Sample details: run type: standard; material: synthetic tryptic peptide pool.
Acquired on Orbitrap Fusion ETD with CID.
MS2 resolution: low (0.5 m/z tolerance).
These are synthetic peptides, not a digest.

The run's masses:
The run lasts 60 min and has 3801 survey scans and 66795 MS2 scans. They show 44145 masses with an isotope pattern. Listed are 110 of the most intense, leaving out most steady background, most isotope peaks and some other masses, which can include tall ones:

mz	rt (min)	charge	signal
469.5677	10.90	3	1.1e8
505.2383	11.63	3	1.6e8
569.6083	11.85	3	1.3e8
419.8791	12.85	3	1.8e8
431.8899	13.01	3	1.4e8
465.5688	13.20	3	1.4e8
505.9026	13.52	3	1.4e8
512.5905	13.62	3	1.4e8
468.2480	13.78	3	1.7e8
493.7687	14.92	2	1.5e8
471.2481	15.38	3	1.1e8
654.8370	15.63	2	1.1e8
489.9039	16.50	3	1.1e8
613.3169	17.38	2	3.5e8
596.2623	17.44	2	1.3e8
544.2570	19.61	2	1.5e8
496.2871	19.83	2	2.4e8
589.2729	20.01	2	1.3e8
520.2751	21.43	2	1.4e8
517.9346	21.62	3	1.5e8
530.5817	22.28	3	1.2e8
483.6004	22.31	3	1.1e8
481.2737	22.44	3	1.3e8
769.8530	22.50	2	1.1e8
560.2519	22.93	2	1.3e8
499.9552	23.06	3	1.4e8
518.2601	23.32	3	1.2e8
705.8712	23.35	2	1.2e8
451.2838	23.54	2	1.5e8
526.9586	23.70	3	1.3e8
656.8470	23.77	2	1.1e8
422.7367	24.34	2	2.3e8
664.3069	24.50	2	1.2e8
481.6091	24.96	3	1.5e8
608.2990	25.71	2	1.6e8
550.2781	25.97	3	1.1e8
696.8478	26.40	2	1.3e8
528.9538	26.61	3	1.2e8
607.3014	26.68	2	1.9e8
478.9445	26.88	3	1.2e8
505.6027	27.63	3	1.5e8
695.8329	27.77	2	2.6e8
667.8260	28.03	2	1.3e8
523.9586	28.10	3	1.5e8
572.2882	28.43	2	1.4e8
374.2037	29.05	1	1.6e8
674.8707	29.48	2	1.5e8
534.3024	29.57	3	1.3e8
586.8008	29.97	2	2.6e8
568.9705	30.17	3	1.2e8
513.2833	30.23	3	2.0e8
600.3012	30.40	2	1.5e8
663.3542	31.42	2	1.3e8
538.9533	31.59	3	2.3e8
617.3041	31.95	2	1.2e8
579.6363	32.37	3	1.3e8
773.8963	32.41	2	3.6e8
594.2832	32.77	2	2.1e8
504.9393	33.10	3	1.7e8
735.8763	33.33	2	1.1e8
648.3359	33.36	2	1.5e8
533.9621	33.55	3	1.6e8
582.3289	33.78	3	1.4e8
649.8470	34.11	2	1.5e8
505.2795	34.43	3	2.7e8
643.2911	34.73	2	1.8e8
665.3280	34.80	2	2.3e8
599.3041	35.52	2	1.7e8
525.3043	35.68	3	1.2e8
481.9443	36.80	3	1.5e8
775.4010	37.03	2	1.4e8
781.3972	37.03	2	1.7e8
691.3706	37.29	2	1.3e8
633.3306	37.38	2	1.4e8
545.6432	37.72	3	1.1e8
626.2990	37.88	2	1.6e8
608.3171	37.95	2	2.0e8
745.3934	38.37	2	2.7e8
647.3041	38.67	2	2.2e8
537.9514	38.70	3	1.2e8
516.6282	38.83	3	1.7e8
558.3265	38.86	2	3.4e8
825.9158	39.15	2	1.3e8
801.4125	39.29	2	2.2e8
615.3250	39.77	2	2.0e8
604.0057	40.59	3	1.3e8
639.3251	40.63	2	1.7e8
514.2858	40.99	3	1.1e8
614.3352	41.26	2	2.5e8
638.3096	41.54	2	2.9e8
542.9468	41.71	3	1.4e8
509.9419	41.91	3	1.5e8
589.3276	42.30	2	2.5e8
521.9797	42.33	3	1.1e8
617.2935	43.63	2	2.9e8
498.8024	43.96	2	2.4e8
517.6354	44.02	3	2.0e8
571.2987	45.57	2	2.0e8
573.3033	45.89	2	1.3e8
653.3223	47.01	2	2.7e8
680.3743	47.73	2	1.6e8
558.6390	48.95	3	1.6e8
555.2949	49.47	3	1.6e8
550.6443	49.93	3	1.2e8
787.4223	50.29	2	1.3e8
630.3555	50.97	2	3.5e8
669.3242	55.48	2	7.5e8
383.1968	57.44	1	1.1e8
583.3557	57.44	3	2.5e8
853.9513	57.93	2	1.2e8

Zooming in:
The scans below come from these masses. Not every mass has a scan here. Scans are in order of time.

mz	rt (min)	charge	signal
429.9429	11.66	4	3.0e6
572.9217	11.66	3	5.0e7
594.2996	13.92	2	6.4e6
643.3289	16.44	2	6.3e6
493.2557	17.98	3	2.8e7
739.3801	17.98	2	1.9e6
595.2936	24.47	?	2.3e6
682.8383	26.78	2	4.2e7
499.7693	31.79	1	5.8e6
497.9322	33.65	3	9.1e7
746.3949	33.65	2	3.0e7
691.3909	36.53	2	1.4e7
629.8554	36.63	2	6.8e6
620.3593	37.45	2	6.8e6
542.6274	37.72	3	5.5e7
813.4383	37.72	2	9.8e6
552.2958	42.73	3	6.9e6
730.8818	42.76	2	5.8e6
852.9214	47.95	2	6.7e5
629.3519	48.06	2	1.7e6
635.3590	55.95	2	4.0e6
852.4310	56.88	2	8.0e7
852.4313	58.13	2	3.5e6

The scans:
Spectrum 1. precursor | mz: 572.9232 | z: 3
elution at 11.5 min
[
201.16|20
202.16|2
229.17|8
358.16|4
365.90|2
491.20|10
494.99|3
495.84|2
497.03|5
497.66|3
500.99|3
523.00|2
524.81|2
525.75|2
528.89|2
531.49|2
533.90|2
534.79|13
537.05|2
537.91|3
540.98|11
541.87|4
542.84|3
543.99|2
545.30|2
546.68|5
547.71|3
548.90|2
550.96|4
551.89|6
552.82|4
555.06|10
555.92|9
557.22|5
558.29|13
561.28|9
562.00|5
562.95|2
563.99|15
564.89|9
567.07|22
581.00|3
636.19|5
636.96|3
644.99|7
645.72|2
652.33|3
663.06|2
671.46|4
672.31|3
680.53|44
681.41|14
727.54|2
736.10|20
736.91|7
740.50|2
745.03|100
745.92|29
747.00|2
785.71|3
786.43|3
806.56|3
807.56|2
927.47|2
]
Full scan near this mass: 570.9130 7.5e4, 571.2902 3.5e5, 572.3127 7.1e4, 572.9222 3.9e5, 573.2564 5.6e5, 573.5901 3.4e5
Candidates, best first:
1. DLEAQC[Carbamidomethyl]HDQEKSEK, very high, 99%
Interpreted peaks: 201.16 a2 | 229.17 b2 | 358.16 b3 | 491.20 y4 | 534.79 y13^3 | 557.22 b5 | 567.07 precursor-H2O^3 | 644.99 y10^2 | 680.53 y11^2 | 745.03 y12^2

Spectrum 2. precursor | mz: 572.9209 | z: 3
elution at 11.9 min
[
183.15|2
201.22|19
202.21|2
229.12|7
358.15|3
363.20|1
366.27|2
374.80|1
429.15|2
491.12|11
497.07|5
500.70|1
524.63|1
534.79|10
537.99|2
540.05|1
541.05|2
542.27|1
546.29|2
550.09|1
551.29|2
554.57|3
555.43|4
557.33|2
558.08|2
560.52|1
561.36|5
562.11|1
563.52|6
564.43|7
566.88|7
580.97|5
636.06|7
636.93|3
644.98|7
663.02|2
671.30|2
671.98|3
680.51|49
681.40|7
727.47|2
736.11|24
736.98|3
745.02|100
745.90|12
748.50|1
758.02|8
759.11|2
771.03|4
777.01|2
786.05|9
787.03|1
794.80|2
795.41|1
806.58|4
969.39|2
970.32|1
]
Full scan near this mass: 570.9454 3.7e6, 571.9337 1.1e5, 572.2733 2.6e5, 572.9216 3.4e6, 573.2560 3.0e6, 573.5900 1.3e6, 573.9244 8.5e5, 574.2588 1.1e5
The same precursor as scan 1 and at about the same time. The peaks in common include that scan's b2, b3, y10^2, y11^2, y12^2 and y13^3.
Candidates, best first:
1. DLEAQC[Carbamidomethyl]HDQEKSEK, very high, 99%
Interpreted peaks: 201.22 a2 | 229.12 b2 | 358.15 b3 | 429.15 b4 | 491.12 y4 or y12-H2O^3 | 497.07 y12^3 | 534.79 y13^3 | 580.97 y9^2 | 644.98 y10^2 | 671.30 y11-H2O^2 | 680.51 y11^2 | 736.11 y12-H2O^2 or y12-NH3^2 | 745.02 y12^2 | 786.05 b13^2

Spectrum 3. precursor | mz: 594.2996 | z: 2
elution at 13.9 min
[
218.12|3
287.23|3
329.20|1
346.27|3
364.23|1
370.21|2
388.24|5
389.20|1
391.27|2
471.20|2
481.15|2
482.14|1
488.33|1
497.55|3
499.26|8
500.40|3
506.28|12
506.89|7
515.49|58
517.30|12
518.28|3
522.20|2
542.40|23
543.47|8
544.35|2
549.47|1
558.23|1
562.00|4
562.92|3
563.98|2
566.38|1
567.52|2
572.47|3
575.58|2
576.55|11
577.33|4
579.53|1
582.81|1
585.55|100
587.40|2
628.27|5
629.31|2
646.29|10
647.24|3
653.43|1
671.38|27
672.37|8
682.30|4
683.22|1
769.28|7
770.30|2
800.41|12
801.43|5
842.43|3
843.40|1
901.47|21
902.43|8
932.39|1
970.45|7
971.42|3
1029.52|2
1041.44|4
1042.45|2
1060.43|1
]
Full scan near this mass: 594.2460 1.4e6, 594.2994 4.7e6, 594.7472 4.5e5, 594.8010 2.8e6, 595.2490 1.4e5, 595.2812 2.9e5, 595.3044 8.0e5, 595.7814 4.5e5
Candidates, best first:
1. SAQTEEPVQAK, very high, 99%
Interpreted peaks: 218.12 y2 | 287.23 b3 | 346.27 y3 | 388.24 b4 | 389.20 b4 M+1 | 499.26 b5-H2O | 500.40 b5-H2O M+1 | 506.28 y9-H2O^2 | 515.49 y9^2 | 517.30 b5 | 518.28 b5 M+1 | 542.40 y5 | 543.47 y5 M+1 | 585.55 precursor-H2O^2 | 628.27 b6-H2O | 646.29 b6 | 647.24 b6 M+1 | 671.38 y6 | 672.37 y6 M+1 | 800.41 y7 | 801.43 y7 M+1 | 842.43 b8 | 843.40 b8 M+1 | 901.47 y8 | 902.43 y8 M+1 | 970.45 b9 | 971.42 b9 M+1 | 1041.44 b10 | 1042.45 b10 M+1

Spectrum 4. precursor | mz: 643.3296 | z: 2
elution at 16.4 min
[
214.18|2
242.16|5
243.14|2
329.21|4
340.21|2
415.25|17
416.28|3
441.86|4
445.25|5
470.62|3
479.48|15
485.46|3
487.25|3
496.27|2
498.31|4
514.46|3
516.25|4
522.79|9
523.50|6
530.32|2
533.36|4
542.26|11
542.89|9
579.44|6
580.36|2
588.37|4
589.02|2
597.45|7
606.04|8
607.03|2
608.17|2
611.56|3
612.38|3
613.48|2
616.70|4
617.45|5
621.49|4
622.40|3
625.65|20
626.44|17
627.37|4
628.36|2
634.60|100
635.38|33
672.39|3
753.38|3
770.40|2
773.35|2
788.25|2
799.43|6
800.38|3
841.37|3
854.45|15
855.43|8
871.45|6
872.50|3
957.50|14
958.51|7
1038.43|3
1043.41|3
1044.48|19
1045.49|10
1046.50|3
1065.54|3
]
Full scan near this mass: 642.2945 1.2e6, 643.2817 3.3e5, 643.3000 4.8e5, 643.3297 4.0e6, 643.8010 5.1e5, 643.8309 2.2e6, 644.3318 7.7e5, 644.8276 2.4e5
Candidates, best first:
1. QISPSTRTPGGQG, very high, 99%
Interpreted peaks: 214.18 a2 | 242.16 b2 | 329.21 b3 | 415.25 y5 | 416.28 y5 M+1 | 479.48 y10^2 | 496.27 b5-NH3 | 498.31 y6-H2O | 516.25 y6 | 522.79 y11^2 | 542.26 b11^2 | 579.44 y12^2 | 634.60 precursor-H2O^2 | 672.39 y7 | 753.38 b7-NH3 | 770.40 b7 | 773.35 y8 | 854.45 b8-NH3 | 855.43 b8-NH3 M+1 | 871.45 b8 | 872.50 b8 M+1 | 957.50 y10 | 958.51 y10 M+1 | 1044.48 y11 | 1045.49 y11 M+1 | 1065.54 b11-NH3

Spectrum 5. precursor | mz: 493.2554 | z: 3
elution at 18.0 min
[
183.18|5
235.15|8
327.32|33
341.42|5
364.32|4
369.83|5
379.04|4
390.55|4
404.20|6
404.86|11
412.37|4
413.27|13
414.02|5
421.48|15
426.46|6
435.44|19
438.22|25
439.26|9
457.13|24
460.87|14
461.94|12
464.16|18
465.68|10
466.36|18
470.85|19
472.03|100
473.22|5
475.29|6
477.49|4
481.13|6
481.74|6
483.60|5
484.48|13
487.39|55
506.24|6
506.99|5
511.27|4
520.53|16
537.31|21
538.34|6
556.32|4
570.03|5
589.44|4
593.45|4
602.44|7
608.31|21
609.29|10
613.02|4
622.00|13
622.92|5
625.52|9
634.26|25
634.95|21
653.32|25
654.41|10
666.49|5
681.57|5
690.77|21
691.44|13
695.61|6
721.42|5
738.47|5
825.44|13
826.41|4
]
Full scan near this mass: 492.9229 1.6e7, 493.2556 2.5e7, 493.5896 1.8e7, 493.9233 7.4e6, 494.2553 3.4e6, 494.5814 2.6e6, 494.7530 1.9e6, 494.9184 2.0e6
Candidates, best first:
1. PLERNAGSPVYM[Oxidation]K, very high, 99%
Interpreted peaks: 183.18 a2 | 327.32 y5^2 | 341.42 b6^2 | 369.83 b7^2 | 413.27 b8^2 | 457.13 y3 | 487.39 precursor-H2O^3 | 511.27 b10^2 | 556.32 y4 | 634.26 y11^2 | 653.32 y5 | 654.41 y5 M+1 | 666.49 b12^2 | 690.77 y12^2 | 738.47 b7 | 825.44 b8 | 826.41 b8 M+1

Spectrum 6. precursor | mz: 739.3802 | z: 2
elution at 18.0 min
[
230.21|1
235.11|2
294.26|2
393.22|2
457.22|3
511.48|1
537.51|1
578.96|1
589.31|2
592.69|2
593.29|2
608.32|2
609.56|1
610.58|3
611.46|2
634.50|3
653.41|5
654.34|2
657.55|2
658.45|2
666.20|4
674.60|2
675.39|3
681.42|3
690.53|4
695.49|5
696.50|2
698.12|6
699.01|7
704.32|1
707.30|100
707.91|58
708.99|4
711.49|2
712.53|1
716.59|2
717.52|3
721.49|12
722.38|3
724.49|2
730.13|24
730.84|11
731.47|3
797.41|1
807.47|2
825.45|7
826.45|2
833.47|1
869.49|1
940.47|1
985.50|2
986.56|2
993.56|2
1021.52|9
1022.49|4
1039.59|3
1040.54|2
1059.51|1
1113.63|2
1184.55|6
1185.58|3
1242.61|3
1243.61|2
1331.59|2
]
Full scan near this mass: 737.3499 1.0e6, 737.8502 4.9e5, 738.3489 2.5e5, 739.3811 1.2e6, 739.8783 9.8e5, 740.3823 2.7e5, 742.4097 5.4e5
Same neutral mass as scan 5, at another charge and at about the same time. Recurring here: that scan's b8, y3 and y11^2.
Candidates, best first:
1. PLERNAGSPVYM[Oxidation]K, very high, 99%
Interpreted peaks: 457.22 y3 | 610.58 b5 | 611.46 b5 M+1 | 634.50 y11^2 | 681.42 b6 | 721.49 b7-NH3 | 730.13 precursor-H2O^2 | 807.47 b8-H2O | 825.45 b8 | 826.45 b8 M+1 | 1021.52 b10 | 1022.49 b10 M+1 | 1184.55 b11 | 1185.58 b11 M+1

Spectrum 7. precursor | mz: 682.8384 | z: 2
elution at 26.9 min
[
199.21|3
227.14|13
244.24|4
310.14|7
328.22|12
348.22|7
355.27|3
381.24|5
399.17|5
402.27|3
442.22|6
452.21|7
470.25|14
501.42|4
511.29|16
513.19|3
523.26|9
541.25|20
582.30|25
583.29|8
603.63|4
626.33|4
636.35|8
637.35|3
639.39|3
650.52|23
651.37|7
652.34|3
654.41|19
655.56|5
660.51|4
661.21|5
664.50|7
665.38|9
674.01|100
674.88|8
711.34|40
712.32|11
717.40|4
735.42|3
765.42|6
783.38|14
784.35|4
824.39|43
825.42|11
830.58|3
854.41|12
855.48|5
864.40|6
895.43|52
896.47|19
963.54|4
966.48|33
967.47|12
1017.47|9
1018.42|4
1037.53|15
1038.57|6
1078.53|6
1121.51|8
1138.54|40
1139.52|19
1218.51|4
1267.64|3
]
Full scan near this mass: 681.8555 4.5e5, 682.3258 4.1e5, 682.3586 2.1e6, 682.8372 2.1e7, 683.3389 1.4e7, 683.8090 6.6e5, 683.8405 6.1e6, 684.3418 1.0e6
Candidates, best first:
1. PETAAALEAYNSK, very high, 99%
Interpreted peaks: 199.21 a2 | 227.14 b2 | 310.14 b3-H2O | 328.22 b3 | 348.22 y3 | 381.24 b4-H2O | 399.17 b4 | 442.22 a5 | 452.21 b5-H2O | 470.25 b5 | 511.29 y4 | 523.26 b6-H2O | 541.25 b6 | 582.30 y5 | 583.29 y5 M+1 | 626.33 a7 | 636.35 b7-H2O | 654.41 b7 | 655.56 b7 M+1 | 674.01 precursor-H2O^2 | 711.34 y6 | 712.32 y6 M+1 | 765.42 b8-H2O | 783.38 b8 | 784.35 b8 M+1 | 824.39 y7 | 825.42 y7 M+1 | 854.41 b9 | 855.48 b9 M+1 | 895.43 y8 | 896.47 y8 M+1 | 966.48 y9 | 967.47 y9 M+1 | 1017.47 b10 | 1018.42 b10 M+1 | 1037.53 y10 | 1038.57 y10 M+1 | 1121.51 y11-NH3 | 1138.54 y11 | 1139.52 y11 M+1 | 1218.51 b12 | 1267.64 y12

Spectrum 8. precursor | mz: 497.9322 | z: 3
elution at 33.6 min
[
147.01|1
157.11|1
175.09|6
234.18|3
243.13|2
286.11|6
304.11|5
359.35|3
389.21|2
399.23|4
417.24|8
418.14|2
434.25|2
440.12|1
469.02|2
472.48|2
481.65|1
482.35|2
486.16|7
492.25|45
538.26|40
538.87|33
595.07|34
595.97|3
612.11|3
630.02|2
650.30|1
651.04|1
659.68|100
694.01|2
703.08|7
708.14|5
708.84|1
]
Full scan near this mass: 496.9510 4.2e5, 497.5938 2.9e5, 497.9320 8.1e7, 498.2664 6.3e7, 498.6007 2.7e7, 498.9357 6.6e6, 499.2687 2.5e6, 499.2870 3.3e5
Candidates, best first:
1. SSELPFGAARLESK, high, 90%
Interpreted peaks: 175.09 b2 | 234.18 y2 | 286.11 b3-H2O | 304.11 b3 | 399.23 b4-H2O | 417.24 b4 | 418.14 b4 M+1 | 492.25 precursor-H2O^3 | 538.26 y10^2 | 595.07 y11^2 | 630.02 b12^2 | 659.68 y12^2 | 703.08 y13^2

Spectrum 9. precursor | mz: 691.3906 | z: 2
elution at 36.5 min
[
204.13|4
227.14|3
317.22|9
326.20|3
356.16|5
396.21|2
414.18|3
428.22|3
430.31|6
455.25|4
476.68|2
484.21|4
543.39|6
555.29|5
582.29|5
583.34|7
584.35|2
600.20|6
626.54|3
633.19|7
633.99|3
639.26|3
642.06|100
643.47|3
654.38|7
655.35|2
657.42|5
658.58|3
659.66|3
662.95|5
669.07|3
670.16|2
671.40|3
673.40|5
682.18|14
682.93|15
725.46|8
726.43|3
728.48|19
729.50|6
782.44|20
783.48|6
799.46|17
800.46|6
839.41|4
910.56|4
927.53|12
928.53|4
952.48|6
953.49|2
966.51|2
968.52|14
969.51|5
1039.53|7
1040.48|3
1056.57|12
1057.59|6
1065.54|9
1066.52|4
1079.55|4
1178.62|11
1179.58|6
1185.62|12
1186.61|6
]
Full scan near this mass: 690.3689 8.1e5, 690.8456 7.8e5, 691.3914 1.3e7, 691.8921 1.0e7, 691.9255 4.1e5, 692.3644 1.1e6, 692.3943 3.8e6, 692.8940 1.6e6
Candidates, best first:
1. VPEEQAGQLLLGK, very high, 99%
Interpreted peaks: 204.13 y2 | 317.22 y3 | 326.20 b3 | 430.31 y4 | 455.25 b4 | 543.39 y5 | 555.29 a5 | 583.34 b5 | 584.35 b5 M+1 | 642.06 y12^2 | 671.40 y6 | 682.18 precursor-H2O^2 | 728.48 y7 | 729.50 y7 M+1 | 782.44 y8-NH3 | 783.48 y8-NH3 M+1 | 799.46 y8 | 800.46 y8 M+1 | 839.41 b8 | 910.56 y9-NH3 | 927.53 y9 | 928.53 y9 M+1 | 952.48 b9 | 953.49 b9 M+1 | 1039.53 y10-NH3 | 1040.48 y10-NH3 M+1 | 1056.57 y10 | 1057.59 y10 M+1 | 1065.54 b10 | 1066.52 b10 M+1 | 1178.62 b11 | 1179.58 b11 M+1 | 1185.62 y11 | 1186.61 y11 M+1

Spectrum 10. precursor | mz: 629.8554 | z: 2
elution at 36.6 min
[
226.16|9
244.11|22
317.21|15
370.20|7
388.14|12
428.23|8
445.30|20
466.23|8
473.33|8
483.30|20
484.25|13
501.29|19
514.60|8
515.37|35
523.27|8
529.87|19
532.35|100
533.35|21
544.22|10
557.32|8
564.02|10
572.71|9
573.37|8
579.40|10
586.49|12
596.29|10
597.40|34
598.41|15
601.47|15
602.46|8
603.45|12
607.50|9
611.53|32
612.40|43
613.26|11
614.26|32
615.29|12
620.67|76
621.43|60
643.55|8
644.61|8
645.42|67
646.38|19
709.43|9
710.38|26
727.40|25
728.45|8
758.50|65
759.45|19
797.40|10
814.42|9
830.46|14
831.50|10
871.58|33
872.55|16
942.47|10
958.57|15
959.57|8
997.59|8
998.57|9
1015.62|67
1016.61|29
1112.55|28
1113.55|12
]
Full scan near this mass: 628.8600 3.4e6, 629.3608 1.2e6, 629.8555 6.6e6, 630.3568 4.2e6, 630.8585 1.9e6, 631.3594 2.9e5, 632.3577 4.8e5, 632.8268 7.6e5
Candidates, best first:
1. NEGSLLISQGLK, very high, 99%
Interpreted peaks: 226.16 b2-H2O | 244.11 b2 | 317.21 y3 | 370.20 b4-H2O | 388.14 b4 | 428.23 y4-NH3 | 445.30 y4 | 473.33 a5 | 483.30 b5-H2O | 501.29 b5 | 532.35 y5 | 533.35 y5 M+1 | 596.29 b6-H2O | 614.26 b6 | 615.29 b6 M+1 | 620.67 precursor-H2O^2 | 645.42 y6 | 646.38 y6 M+1 | 709.43 b7-H2O | 710.38 b7-NH3 | 727.40 b7 | 728.45 b7 M+1 | 758.50 y7 | 759.45 y7 M+1 | 797.40 b8-NH3 | 814.42 b8 | 871.58 y8 | 872.55 y8 M+1 | 942.47 b9 | 958.57 y9 | 959.57 y9 M+1 | 997.59 y10-H2O | 998.57 y10-NH3 | 1015.62 y10 | 1016.61 y10 M+1 | 1112.55 b11 | 1113.55 b11 M+1

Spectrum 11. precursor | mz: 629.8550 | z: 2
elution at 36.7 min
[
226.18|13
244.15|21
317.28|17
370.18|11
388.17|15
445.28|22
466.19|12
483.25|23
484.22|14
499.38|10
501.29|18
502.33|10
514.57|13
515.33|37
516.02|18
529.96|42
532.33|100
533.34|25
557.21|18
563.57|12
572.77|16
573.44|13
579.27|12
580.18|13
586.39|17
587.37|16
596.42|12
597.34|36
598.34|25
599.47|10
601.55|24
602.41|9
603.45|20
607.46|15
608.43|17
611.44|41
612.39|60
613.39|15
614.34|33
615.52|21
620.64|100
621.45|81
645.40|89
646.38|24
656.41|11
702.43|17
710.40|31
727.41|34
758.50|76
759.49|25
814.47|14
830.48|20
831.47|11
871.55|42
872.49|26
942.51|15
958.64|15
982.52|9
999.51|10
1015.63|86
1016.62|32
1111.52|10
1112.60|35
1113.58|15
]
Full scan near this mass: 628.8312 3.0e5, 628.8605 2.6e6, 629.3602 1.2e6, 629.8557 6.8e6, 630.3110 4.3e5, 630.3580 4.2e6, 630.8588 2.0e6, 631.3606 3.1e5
Same precursor as scan 10 and at about the same time. Shared peaks include that scan's y3, y4, y5, y6, y7, y8, y9 and y10.
Candidates, best first:
1. NEGSLLISQGLK, very high, 99%
Interpreted peaks: 226.18 b2-H2O | 244.15 b2 | 317.28 y3 | 370.18 b4-H2O | 388.17 b4 | 445.28 y4 | 483.25 b5-H2O | 501.29 b5 | 515.33 y5-NH3 | 532.33 y5 | 533.34 y5 M+1 | 597.34 b6-NH3 | 614.34 b6 | 620.64 precursor-H2O^2 | 645.40 y6 | 646.38 y6 M+1 | 710.40 b7-NH3 | 727.41 b7 | 758.50 y7 | 759.49 y7 M+1 | 814.47 b8 | 871.55 y8 | 872.49 y8 M+1 | 942.51 b9 | 958.64 y9 | 982.52 b10-NH3 | 999.51 b10 | 1015.63 y10 | 1016.62 y10 M+1 | 1112.60 b11 | 1113.58 b11 M+1

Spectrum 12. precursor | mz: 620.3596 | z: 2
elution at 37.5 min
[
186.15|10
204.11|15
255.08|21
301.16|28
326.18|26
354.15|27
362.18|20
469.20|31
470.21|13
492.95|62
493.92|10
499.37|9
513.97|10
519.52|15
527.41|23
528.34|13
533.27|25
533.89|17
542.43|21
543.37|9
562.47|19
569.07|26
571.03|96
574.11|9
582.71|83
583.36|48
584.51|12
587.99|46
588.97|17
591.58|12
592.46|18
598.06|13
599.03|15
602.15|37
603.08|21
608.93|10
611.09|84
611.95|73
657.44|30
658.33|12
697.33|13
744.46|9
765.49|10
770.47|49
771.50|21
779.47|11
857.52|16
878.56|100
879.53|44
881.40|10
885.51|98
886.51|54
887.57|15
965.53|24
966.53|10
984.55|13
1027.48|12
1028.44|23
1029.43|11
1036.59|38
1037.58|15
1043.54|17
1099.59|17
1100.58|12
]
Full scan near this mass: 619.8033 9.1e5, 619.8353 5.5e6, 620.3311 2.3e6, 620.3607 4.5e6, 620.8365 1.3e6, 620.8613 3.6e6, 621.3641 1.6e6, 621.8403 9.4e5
Candidates, best first:
1. VPADLRLISAQG, very high, 99%
Interpreted peaks: 186.15 y2-H2O | 204.11 y2 | 362.18 y4 | 571.03 y11^2 | 587.99 y6 | 588.97 y6 M+1 | 611.09 precursor-H2O^2 | 744.46 y7 | 765.49 b7 | 857.52 y8 | 878.56 b8 | 879.53 b8 M+1 | 965.53 b9 | 966.53 b9 M+1 | 1036.59 b10 | 1037.58 b10 M+1 | 1043.54 y10

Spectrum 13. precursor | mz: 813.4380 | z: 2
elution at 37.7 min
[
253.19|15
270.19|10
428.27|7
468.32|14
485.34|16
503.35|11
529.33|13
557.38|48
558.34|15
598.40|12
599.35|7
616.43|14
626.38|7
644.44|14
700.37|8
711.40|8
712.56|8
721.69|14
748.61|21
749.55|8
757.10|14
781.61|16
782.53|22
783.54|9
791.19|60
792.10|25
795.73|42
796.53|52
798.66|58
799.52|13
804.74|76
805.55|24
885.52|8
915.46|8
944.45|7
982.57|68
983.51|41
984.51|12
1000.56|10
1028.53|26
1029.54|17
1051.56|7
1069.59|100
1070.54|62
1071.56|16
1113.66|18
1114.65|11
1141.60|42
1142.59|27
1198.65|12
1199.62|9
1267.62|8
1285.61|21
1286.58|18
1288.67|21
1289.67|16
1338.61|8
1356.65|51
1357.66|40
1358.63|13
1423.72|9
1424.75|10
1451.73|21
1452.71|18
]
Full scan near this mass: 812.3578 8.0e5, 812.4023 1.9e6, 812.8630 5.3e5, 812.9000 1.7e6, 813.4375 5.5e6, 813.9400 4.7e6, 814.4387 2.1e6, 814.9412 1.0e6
Candidates, best first:
1. LRASESPSSLIFYR, very high, 99%
Interpreted peaks: 253.19 b2-NH3 | 270.19 b2 | 428.27 b4 | 485.34 y3 | 529.33 a5 | 557.38 b5 | 558.34 b5 M+1 | 598.40 y4 | 616.43 a6 | 626.38 b6-H2O | 644.44 b6 | 711.40 y5 | 757.10 y13^2 | 804.74 precursor-H2O^2 | 885.52 y7 | 915.46 b9 | 982.57 y8 | 983.51 y8 M+1 | 1000.56 a10 | 1028.53 b10 | 1029.54 b10 M+1 | 1051.56 y9-H2O | 1069.59 y9 | 1070.54 y9 M+1 | 1113.66 a11 | 1141.60 b11 | 1142.59 b11 M+1 | 1198.65 y10 | 1199.62 y10 M+1 | 1267.62 y11-H2O | 1285.61 y11 | 1286.58 y11 M+1 | 1288.67 b12 | 1289.67 b12 M+1 | 1338.61 y12-H2O | 1356.65 y12 | 1357.66 y12 M+1 | 1423.72 a13 | 1451.73 b13 | 1452.71 b13 M+1

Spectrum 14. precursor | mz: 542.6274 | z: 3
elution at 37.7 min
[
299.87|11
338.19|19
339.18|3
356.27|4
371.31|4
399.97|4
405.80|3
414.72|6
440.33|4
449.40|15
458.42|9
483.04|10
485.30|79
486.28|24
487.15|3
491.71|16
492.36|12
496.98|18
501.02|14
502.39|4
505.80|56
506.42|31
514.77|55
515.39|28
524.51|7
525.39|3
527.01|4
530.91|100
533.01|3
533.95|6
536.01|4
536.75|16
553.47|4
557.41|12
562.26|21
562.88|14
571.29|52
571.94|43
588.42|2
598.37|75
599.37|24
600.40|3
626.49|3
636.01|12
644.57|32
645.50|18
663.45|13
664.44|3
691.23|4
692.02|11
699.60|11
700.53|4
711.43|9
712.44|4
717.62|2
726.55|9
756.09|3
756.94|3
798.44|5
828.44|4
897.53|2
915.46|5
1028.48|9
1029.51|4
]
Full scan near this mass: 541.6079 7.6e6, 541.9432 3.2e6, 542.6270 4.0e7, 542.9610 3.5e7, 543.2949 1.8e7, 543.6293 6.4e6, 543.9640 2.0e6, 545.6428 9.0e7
Same neutral mass as scan 13, at another charge and at about the same time. Recurring here: that scan's b5, b9, b10, y3, y4, y5 and y13^2.
Candidates, best first:
1. LRASESPSSLIFYR, very high, 99%
Interpreted peaks: 299.87 y4^2 | 338.19 y2 | 356.27 y5^2 | 371.31 b7^2 | 405.80 b8-H2O^2 | 414.72 b8^2 | 449.40 b9-H2O^2 | 458.42 b9^2 | 483.04 y8-H2O^2 | 485.30 y3 | 486.28 y3 M+1 | 491.71 y8^2 | 505.80 b10-H2O^2 | 514.77 b10^2 | 536.75 precursor-H2O^3 | 557.41 b5 | 571.29 b11^2 | 598.37 y4 | 599.37 y4 M+1 | 636.01 b12-H2O^2 | 644.57 b6 or b12^2 | 711.43 y5 | 712.44 y5 M+1 | 726.55 b13^2 | 756.94 y13^2 | 798.44 y6 | 828.44 b8 | 897.53 b9-H2O | 915.46 b9 | 1028.48 b10 | 1029.51 b10 M+1

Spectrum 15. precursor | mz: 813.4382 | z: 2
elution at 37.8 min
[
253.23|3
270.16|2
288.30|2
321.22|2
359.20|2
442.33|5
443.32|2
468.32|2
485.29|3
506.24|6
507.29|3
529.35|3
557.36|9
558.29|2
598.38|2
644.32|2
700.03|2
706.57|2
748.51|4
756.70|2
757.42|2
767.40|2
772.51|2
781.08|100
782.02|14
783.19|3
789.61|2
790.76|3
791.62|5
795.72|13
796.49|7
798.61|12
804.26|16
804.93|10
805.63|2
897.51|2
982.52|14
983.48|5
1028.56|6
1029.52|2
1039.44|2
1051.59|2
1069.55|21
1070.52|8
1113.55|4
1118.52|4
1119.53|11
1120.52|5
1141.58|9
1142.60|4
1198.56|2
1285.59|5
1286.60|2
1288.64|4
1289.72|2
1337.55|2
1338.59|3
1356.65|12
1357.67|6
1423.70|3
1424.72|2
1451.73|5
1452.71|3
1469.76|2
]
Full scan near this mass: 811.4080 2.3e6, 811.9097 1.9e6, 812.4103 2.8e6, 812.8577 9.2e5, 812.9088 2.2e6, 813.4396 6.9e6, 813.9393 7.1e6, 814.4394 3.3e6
The same precursor as scan 13 and at about the same time. Shared peaks include scan 13's b12, b13, y3, y4, y8, y9, y11 and y12.
Candidates, best first:
1. LRASESPSSLIFYR, very high, 99%
Interpreted peaks: 253.23 b2-NH3 | 270.16 b2 | 485.29 y3 | 529.35 a5 | 557.36 b5 | 558.29 b5 M+1 | 598.38 y4 | 644.32 b6 | 798.61 y6 | 804.26 precursor-H2O^2 | 982.52 y8 | 983.48 y8 M+1 | 1028.56 b10 | 1029.52 b10 M+1 | 1069.55 y9 | 1070.52 y9 M+1 | 1113.55 a11 | 1141.58 b11 | 1142.60 b11 M+1 | 1285.59 y11 | 1286.60 y11 M+1 | 1288.64 b12 | 1289.72 b12 M+1 | 1338.59 y12-H2O | 1356.65 y12 | 1357.67 y12 M+1 | 1423.70 a13 | 1451.73 b13 | 1452.71 b13 M+1

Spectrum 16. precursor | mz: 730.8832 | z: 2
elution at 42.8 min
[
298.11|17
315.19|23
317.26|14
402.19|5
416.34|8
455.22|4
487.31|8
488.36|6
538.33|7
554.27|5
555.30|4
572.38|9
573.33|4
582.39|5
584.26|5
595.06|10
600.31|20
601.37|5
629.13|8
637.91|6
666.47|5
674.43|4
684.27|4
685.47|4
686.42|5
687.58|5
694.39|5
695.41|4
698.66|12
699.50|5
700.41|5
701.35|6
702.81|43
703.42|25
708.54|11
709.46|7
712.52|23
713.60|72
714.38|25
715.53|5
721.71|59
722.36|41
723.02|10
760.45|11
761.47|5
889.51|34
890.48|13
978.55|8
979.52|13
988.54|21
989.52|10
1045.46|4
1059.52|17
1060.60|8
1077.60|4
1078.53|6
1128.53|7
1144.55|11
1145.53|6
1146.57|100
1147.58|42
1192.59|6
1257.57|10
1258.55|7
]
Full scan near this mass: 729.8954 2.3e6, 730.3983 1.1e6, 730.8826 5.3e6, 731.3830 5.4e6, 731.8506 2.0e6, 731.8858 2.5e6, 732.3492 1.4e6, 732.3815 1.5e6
Candidates, best first:
1. WQSAVEC[Carbamidomethyl]IAVLGK, very high, 99%
Interpreted peaks: 298.11 b2-NH3 | 315.19 b2 | 317.26 y3 | 402.19 b3 | 416.34 y4 | 455.22 b4-H2O | 487.31 y5 | 554.27 b5-H2O | 572.38 b5 | 573.33 b5 M+1 | 582.39 y6-H2O | 600.31 y6 | 601.37 y6 M+1 | 637.91 y12^2 | 684.27 b6-NH3 | 701.35 b6 | 721.71 precursor-H2O^2 | 760.45 y7 | 761.47 y7 M+1 | 889.51 y8 | 890.48 y8 M+1 | 988.54 y9 | 989.52 y9 M+1 | 1045.46 b9 | 1059.52 y10 | 1060.60 y10 M+1 | 1128.53 y11-H2O | 1144.55 b10 | 1145.53 b10 M+1 | 1146.57 y11 | 1147.58 y11 M+1 | 1257.57 b11 | 1258.55 b11 M+1

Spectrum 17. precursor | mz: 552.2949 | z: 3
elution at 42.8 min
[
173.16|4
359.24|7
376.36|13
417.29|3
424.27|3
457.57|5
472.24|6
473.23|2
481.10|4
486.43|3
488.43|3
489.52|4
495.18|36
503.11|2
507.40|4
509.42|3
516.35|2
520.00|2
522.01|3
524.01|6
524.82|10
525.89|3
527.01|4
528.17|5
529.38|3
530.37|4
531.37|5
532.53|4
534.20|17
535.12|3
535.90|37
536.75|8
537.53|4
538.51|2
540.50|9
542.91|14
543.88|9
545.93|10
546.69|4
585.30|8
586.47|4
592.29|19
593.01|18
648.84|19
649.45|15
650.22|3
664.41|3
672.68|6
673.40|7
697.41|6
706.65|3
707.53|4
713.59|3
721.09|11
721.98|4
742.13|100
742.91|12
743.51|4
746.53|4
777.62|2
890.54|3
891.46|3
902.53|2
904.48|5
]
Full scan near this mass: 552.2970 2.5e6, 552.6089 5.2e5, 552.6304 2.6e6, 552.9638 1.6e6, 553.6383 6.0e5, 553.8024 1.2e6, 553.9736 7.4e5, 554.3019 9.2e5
Candidates, best first:
1. AAAQNSPEDEGLLIVK, low, 40%
2. GSVEPDRYVILGGHR, very low, 10%
3. something else, low, 50%
The evidence is split between these peptides.
Interpreted peaks (best match): 359.24 y3 | 376.36 b8-H2O^2 | 472.24 y4 | 473.23 y4 M+1 | 535.90 b11^2 | 542.91 b6 | 585.30 y5 | 592.29 b12^2 | 721.09 y13^2

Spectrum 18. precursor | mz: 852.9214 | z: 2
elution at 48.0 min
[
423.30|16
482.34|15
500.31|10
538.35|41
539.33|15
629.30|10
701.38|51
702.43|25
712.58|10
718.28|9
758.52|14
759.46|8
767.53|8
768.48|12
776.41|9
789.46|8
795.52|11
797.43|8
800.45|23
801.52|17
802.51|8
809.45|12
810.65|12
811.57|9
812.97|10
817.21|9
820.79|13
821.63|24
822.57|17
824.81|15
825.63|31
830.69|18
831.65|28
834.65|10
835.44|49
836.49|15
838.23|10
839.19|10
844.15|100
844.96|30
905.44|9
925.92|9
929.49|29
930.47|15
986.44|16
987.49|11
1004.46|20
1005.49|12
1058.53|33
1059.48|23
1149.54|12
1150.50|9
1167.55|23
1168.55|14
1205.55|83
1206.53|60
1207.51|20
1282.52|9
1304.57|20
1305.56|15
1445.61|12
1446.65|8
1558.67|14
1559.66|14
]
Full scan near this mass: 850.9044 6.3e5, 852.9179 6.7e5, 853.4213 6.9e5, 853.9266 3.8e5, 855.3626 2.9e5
Candidates, best first:
1. LGTEVFEEVYN[Deamidated]YLK, very high, 99%
Interpreted peaks: 423.30 y3 | 482.34 b5-H2O | 500.31 b5 | 538.35 y4 | 539.33 y4 M+1 | 629.30 b6-H2O | 701.38 y5 | 702.43 y5 M+1 | 776.41 b7 | 800.45 y6 | 844.15 precursor-H2O^2 | 905.44 b8 | 929.49 y7 | 930.47 y7 M+1 | 986.44 b9-H2O | 987.49 b9-H2O M+1 | 1004.46 b9 | 1005.49 b9 M+1 | 1058.53 y8 | 1059.48 y8 M+1 | 1149.54 b10-H2O | 1150.50 b10-H2O M+1 | 1167.55 b10 | 1168.55 b10 M+1 | 1205.55 y9 | 1206.53 y9 M+1 | 1282.52 b11 | 1304.57 y10 | 1305.56 y10 M+1 | 1445.61 b12 | 1446.65 b12 M+1 | 1558.67 b13 | 1559.66 b13 M+1

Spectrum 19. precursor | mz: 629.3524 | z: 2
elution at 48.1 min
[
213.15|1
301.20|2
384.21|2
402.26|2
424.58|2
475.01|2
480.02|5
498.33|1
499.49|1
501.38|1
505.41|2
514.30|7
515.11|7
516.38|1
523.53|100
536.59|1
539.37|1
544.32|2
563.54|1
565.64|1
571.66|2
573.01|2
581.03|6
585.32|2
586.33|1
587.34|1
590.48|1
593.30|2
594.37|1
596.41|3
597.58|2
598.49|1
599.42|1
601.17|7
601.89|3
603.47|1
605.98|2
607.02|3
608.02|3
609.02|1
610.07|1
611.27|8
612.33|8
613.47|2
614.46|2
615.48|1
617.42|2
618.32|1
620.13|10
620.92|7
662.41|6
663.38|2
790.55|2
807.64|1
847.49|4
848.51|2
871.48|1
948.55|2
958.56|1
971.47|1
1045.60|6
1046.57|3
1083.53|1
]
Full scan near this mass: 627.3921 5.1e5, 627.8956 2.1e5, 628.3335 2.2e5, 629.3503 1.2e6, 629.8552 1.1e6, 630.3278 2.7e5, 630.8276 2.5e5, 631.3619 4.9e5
Candidates, best first:
1. PDPTGKFNLIR, very high, 99%
Interpreted peaks: 475.01 y8^2 | 514.30 y9-H2O^2 | 523.53 y9^2 | 581.03 y10^2 | 596.41 b6 | 620.13 precursor-H2O^2 | 662.41 y5 | 663.38 y5 M+1 | 847.49 y7 | 848.51 y7 M+1 | 948.55 y8 | 1045.60 y9 | 1046.57 y9 M+1

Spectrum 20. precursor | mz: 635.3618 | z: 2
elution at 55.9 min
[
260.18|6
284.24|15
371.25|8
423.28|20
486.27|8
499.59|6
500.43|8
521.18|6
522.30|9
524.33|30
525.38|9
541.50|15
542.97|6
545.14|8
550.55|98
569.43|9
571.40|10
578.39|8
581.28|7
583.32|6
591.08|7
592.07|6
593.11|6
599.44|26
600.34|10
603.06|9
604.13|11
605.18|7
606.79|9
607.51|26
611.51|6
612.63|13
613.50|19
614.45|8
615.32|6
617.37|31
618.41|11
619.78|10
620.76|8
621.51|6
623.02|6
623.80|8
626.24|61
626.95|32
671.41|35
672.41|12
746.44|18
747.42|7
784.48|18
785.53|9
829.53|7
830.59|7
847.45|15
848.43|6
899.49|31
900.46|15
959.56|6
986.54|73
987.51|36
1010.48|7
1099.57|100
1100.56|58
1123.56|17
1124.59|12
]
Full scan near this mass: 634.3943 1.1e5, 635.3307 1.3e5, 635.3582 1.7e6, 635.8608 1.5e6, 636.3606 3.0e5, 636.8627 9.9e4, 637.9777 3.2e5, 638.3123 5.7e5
Candidates, best first:
1. KELDLFTYLK, very high, 99%
Interpreted peaks: 260.18 y2 | 371.25 b3 | 423.28 y3 | 486.27 b4 | 524.33 y4 | 525.38 y4 M+1 | 571.40 y9^2 or a5 | 581.28 b5-H2O | 599.44 b5 | 600.34 b5 M+1 | 626.24 precursor-H2O^2 | 671.41 y5 | 672.41 y5 M+1 | 746.44 b6 | 747.42 b6 M+1 | 784.48 y6 | 785.53 y6 M+1 | 829.53 b7-H2O | 830.59 b7-NH3 | 847.45 b7 | 848.43 b7 M+1 | 899.49 y7 | 900.46 y7 M+1 | 1010.48 b8 | 1123.56 b9

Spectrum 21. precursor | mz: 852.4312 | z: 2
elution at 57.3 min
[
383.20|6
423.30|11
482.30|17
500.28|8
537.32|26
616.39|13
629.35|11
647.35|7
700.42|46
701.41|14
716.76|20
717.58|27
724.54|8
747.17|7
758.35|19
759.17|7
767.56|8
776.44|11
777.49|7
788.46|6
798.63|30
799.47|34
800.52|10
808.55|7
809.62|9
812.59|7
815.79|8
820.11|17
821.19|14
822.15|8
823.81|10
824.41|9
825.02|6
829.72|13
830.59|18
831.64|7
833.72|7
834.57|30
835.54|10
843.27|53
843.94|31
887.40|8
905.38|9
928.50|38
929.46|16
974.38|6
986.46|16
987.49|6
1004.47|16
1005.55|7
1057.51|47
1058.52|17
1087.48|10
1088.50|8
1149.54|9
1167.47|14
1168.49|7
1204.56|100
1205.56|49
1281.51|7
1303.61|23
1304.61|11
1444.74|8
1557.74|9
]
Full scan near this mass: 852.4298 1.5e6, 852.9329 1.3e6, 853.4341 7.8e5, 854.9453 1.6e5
Compared with scan 18, the neutral mass is about 0.98 Da lighter. The peaks in common include scan 18's b5, b7, b8, b9, b10 and y3.
Candidates, best first:
1. LGTEVFEEVYNYLK, very high, 99%
Interpreted peaks: 383.20 b4-H2O | 423.30 y3 | 482.30 b5-H2O | 500.28 b5 | 537.32 y4 | 629.35 b6-H2O | 647.35 b6 | 700.42 y5 | 701.41 y5 M+1 | 716.76 y11^2 | 758.35 b7-H2O | 759.17 b7-H2O M+1 | 767.56 y12^2 | 776.44 b7 | 777.49 b7 M+1 | 799.47 y6 | 800.52 y6 M+1 | 843.27 precursor-H2O^2 | 887.40 b8-H2O | 905.38 b8 | 928.50 y7 | 929.46 y7 M+1 | 986.46 b9-H2O | 1004.47 b9 | 1005.55 b9 M+1 | 1057.51 y8 | 1058.52 y8 M+1 | 1149.54 b10-H2O | 1167.47 b10 | 1168.49 b10 M+1 | 1204.56 y9 | 1205.56 y9 M+1 | 1281.51 b11 | 1303.61 y10 | 1304.61 y10 M+1 | 1444.74 b12 | 1557.74 b13

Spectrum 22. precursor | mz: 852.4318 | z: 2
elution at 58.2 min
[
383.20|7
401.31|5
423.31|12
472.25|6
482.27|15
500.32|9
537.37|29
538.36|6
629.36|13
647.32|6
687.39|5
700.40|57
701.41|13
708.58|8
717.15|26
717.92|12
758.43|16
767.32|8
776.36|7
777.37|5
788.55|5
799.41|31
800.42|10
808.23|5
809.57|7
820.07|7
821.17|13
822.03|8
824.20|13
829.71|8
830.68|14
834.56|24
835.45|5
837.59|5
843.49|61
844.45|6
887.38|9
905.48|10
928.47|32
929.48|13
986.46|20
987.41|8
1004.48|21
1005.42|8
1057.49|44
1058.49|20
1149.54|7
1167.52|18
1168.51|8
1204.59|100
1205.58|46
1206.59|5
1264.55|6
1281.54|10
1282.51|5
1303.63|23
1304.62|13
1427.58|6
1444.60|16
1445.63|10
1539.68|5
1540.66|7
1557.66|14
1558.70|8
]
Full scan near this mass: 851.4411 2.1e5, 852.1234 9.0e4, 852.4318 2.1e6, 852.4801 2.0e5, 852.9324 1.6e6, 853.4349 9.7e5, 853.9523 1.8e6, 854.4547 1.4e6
Same precursor as scan 21. Recurring here: scan 21's y5, y6, y7, y8, y9, y10, y11^2 and y12^2.
Candidates, best first:
1. LGTEVFEEVYNYLK, very high, 99%
Interpreted peaks: 383.20 b4-H2O | 401.31 b4 | 423.31 y3 | 472.25 a5 | 482.27 b5-H2O | 500.32 b5 | 537.37 y4 | 538.36 y4 M+1 | 629.36 b6-H2O | 647.32 b6 | 700.40 y5 | 701.41 y5 M+1 | 717.15 y11^2 | 758.43 b7-H2O or y12-H2O^2 | 767.32 y12^2 | 776.36 b7 | 799.41 y6 | 800.42 y6 M+1 | 843.49 precursor-H2O^2 | 887.38 b8-H2O | 905.48 b8 | 928.47 y7 | 929.48 y7 M+1 | 986.46 b9-H2O | 987.41 b9-H2O M+1 | 1004.48 b9 | 1005.42 b9 M+1 | 1057.49 y8 | 1058.49 y8 M+1 | 1149.54 b10-H2O | 1167.52 b10 | 1168.51 b10 M+1 | 1204.59 y9 | 1205.58 y9 M+1 | 1264.55 b11-NH3 | 1281.54 b11 | 1282.51 b11 M+1 | 1303.63 y10 | 1304.62 y10 M+1 | 1427.58 b12-NH3 | 1444.60 b12 | 1445.63 b12 M+1 | 1539.68 b13-H2O | 1540.66 b13-NH3 | 1557.66 b13 | 1558.70 b13 M+1

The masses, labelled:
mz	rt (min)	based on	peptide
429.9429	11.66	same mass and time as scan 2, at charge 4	DLEAQC[Carbamidomethyl]HDQEKSEK
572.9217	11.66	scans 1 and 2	DLEAQC[Carbamidomethyl]HDQEKSEK
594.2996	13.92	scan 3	SAQTEEPVQAK
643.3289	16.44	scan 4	QISPSTRTPGGQG
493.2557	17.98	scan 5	PLERNAGSPVYM[Oxidation]K
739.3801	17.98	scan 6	PLERNAGSPVYM[Oxidation]K
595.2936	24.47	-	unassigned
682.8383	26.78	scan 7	PETAAALEAYNSK
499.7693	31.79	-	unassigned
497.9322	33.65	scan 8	SSELPFGAARLESK
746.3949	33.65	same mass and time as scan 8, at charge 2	SSELPFGAARLESK
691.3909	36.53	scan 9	VPEEQAGQLLLGK
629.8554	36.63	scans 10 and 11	NEGSLLISQGLK
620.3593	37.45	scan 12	VPADLRLISAQG
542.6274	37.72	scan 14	LRASESPSSLIFYR
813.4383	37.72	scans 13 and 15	LRASESPSSLIFYR
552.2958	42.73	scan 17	AAAQNSPEDEGLLIVK (only a guess)
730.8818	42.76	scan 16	WQSAVEC[Carbamidomethyl]IAVLGK
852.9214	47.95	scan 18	LGTEVFEEVYN[Deamidated]YLK
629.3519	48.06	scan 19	PDPTGKFNLIR
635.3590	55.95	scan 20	KELDLFTYLK
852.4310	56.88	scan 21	LGTEVFEEVYNYLK
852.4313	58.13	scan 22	LGTEVFEEVYNYLK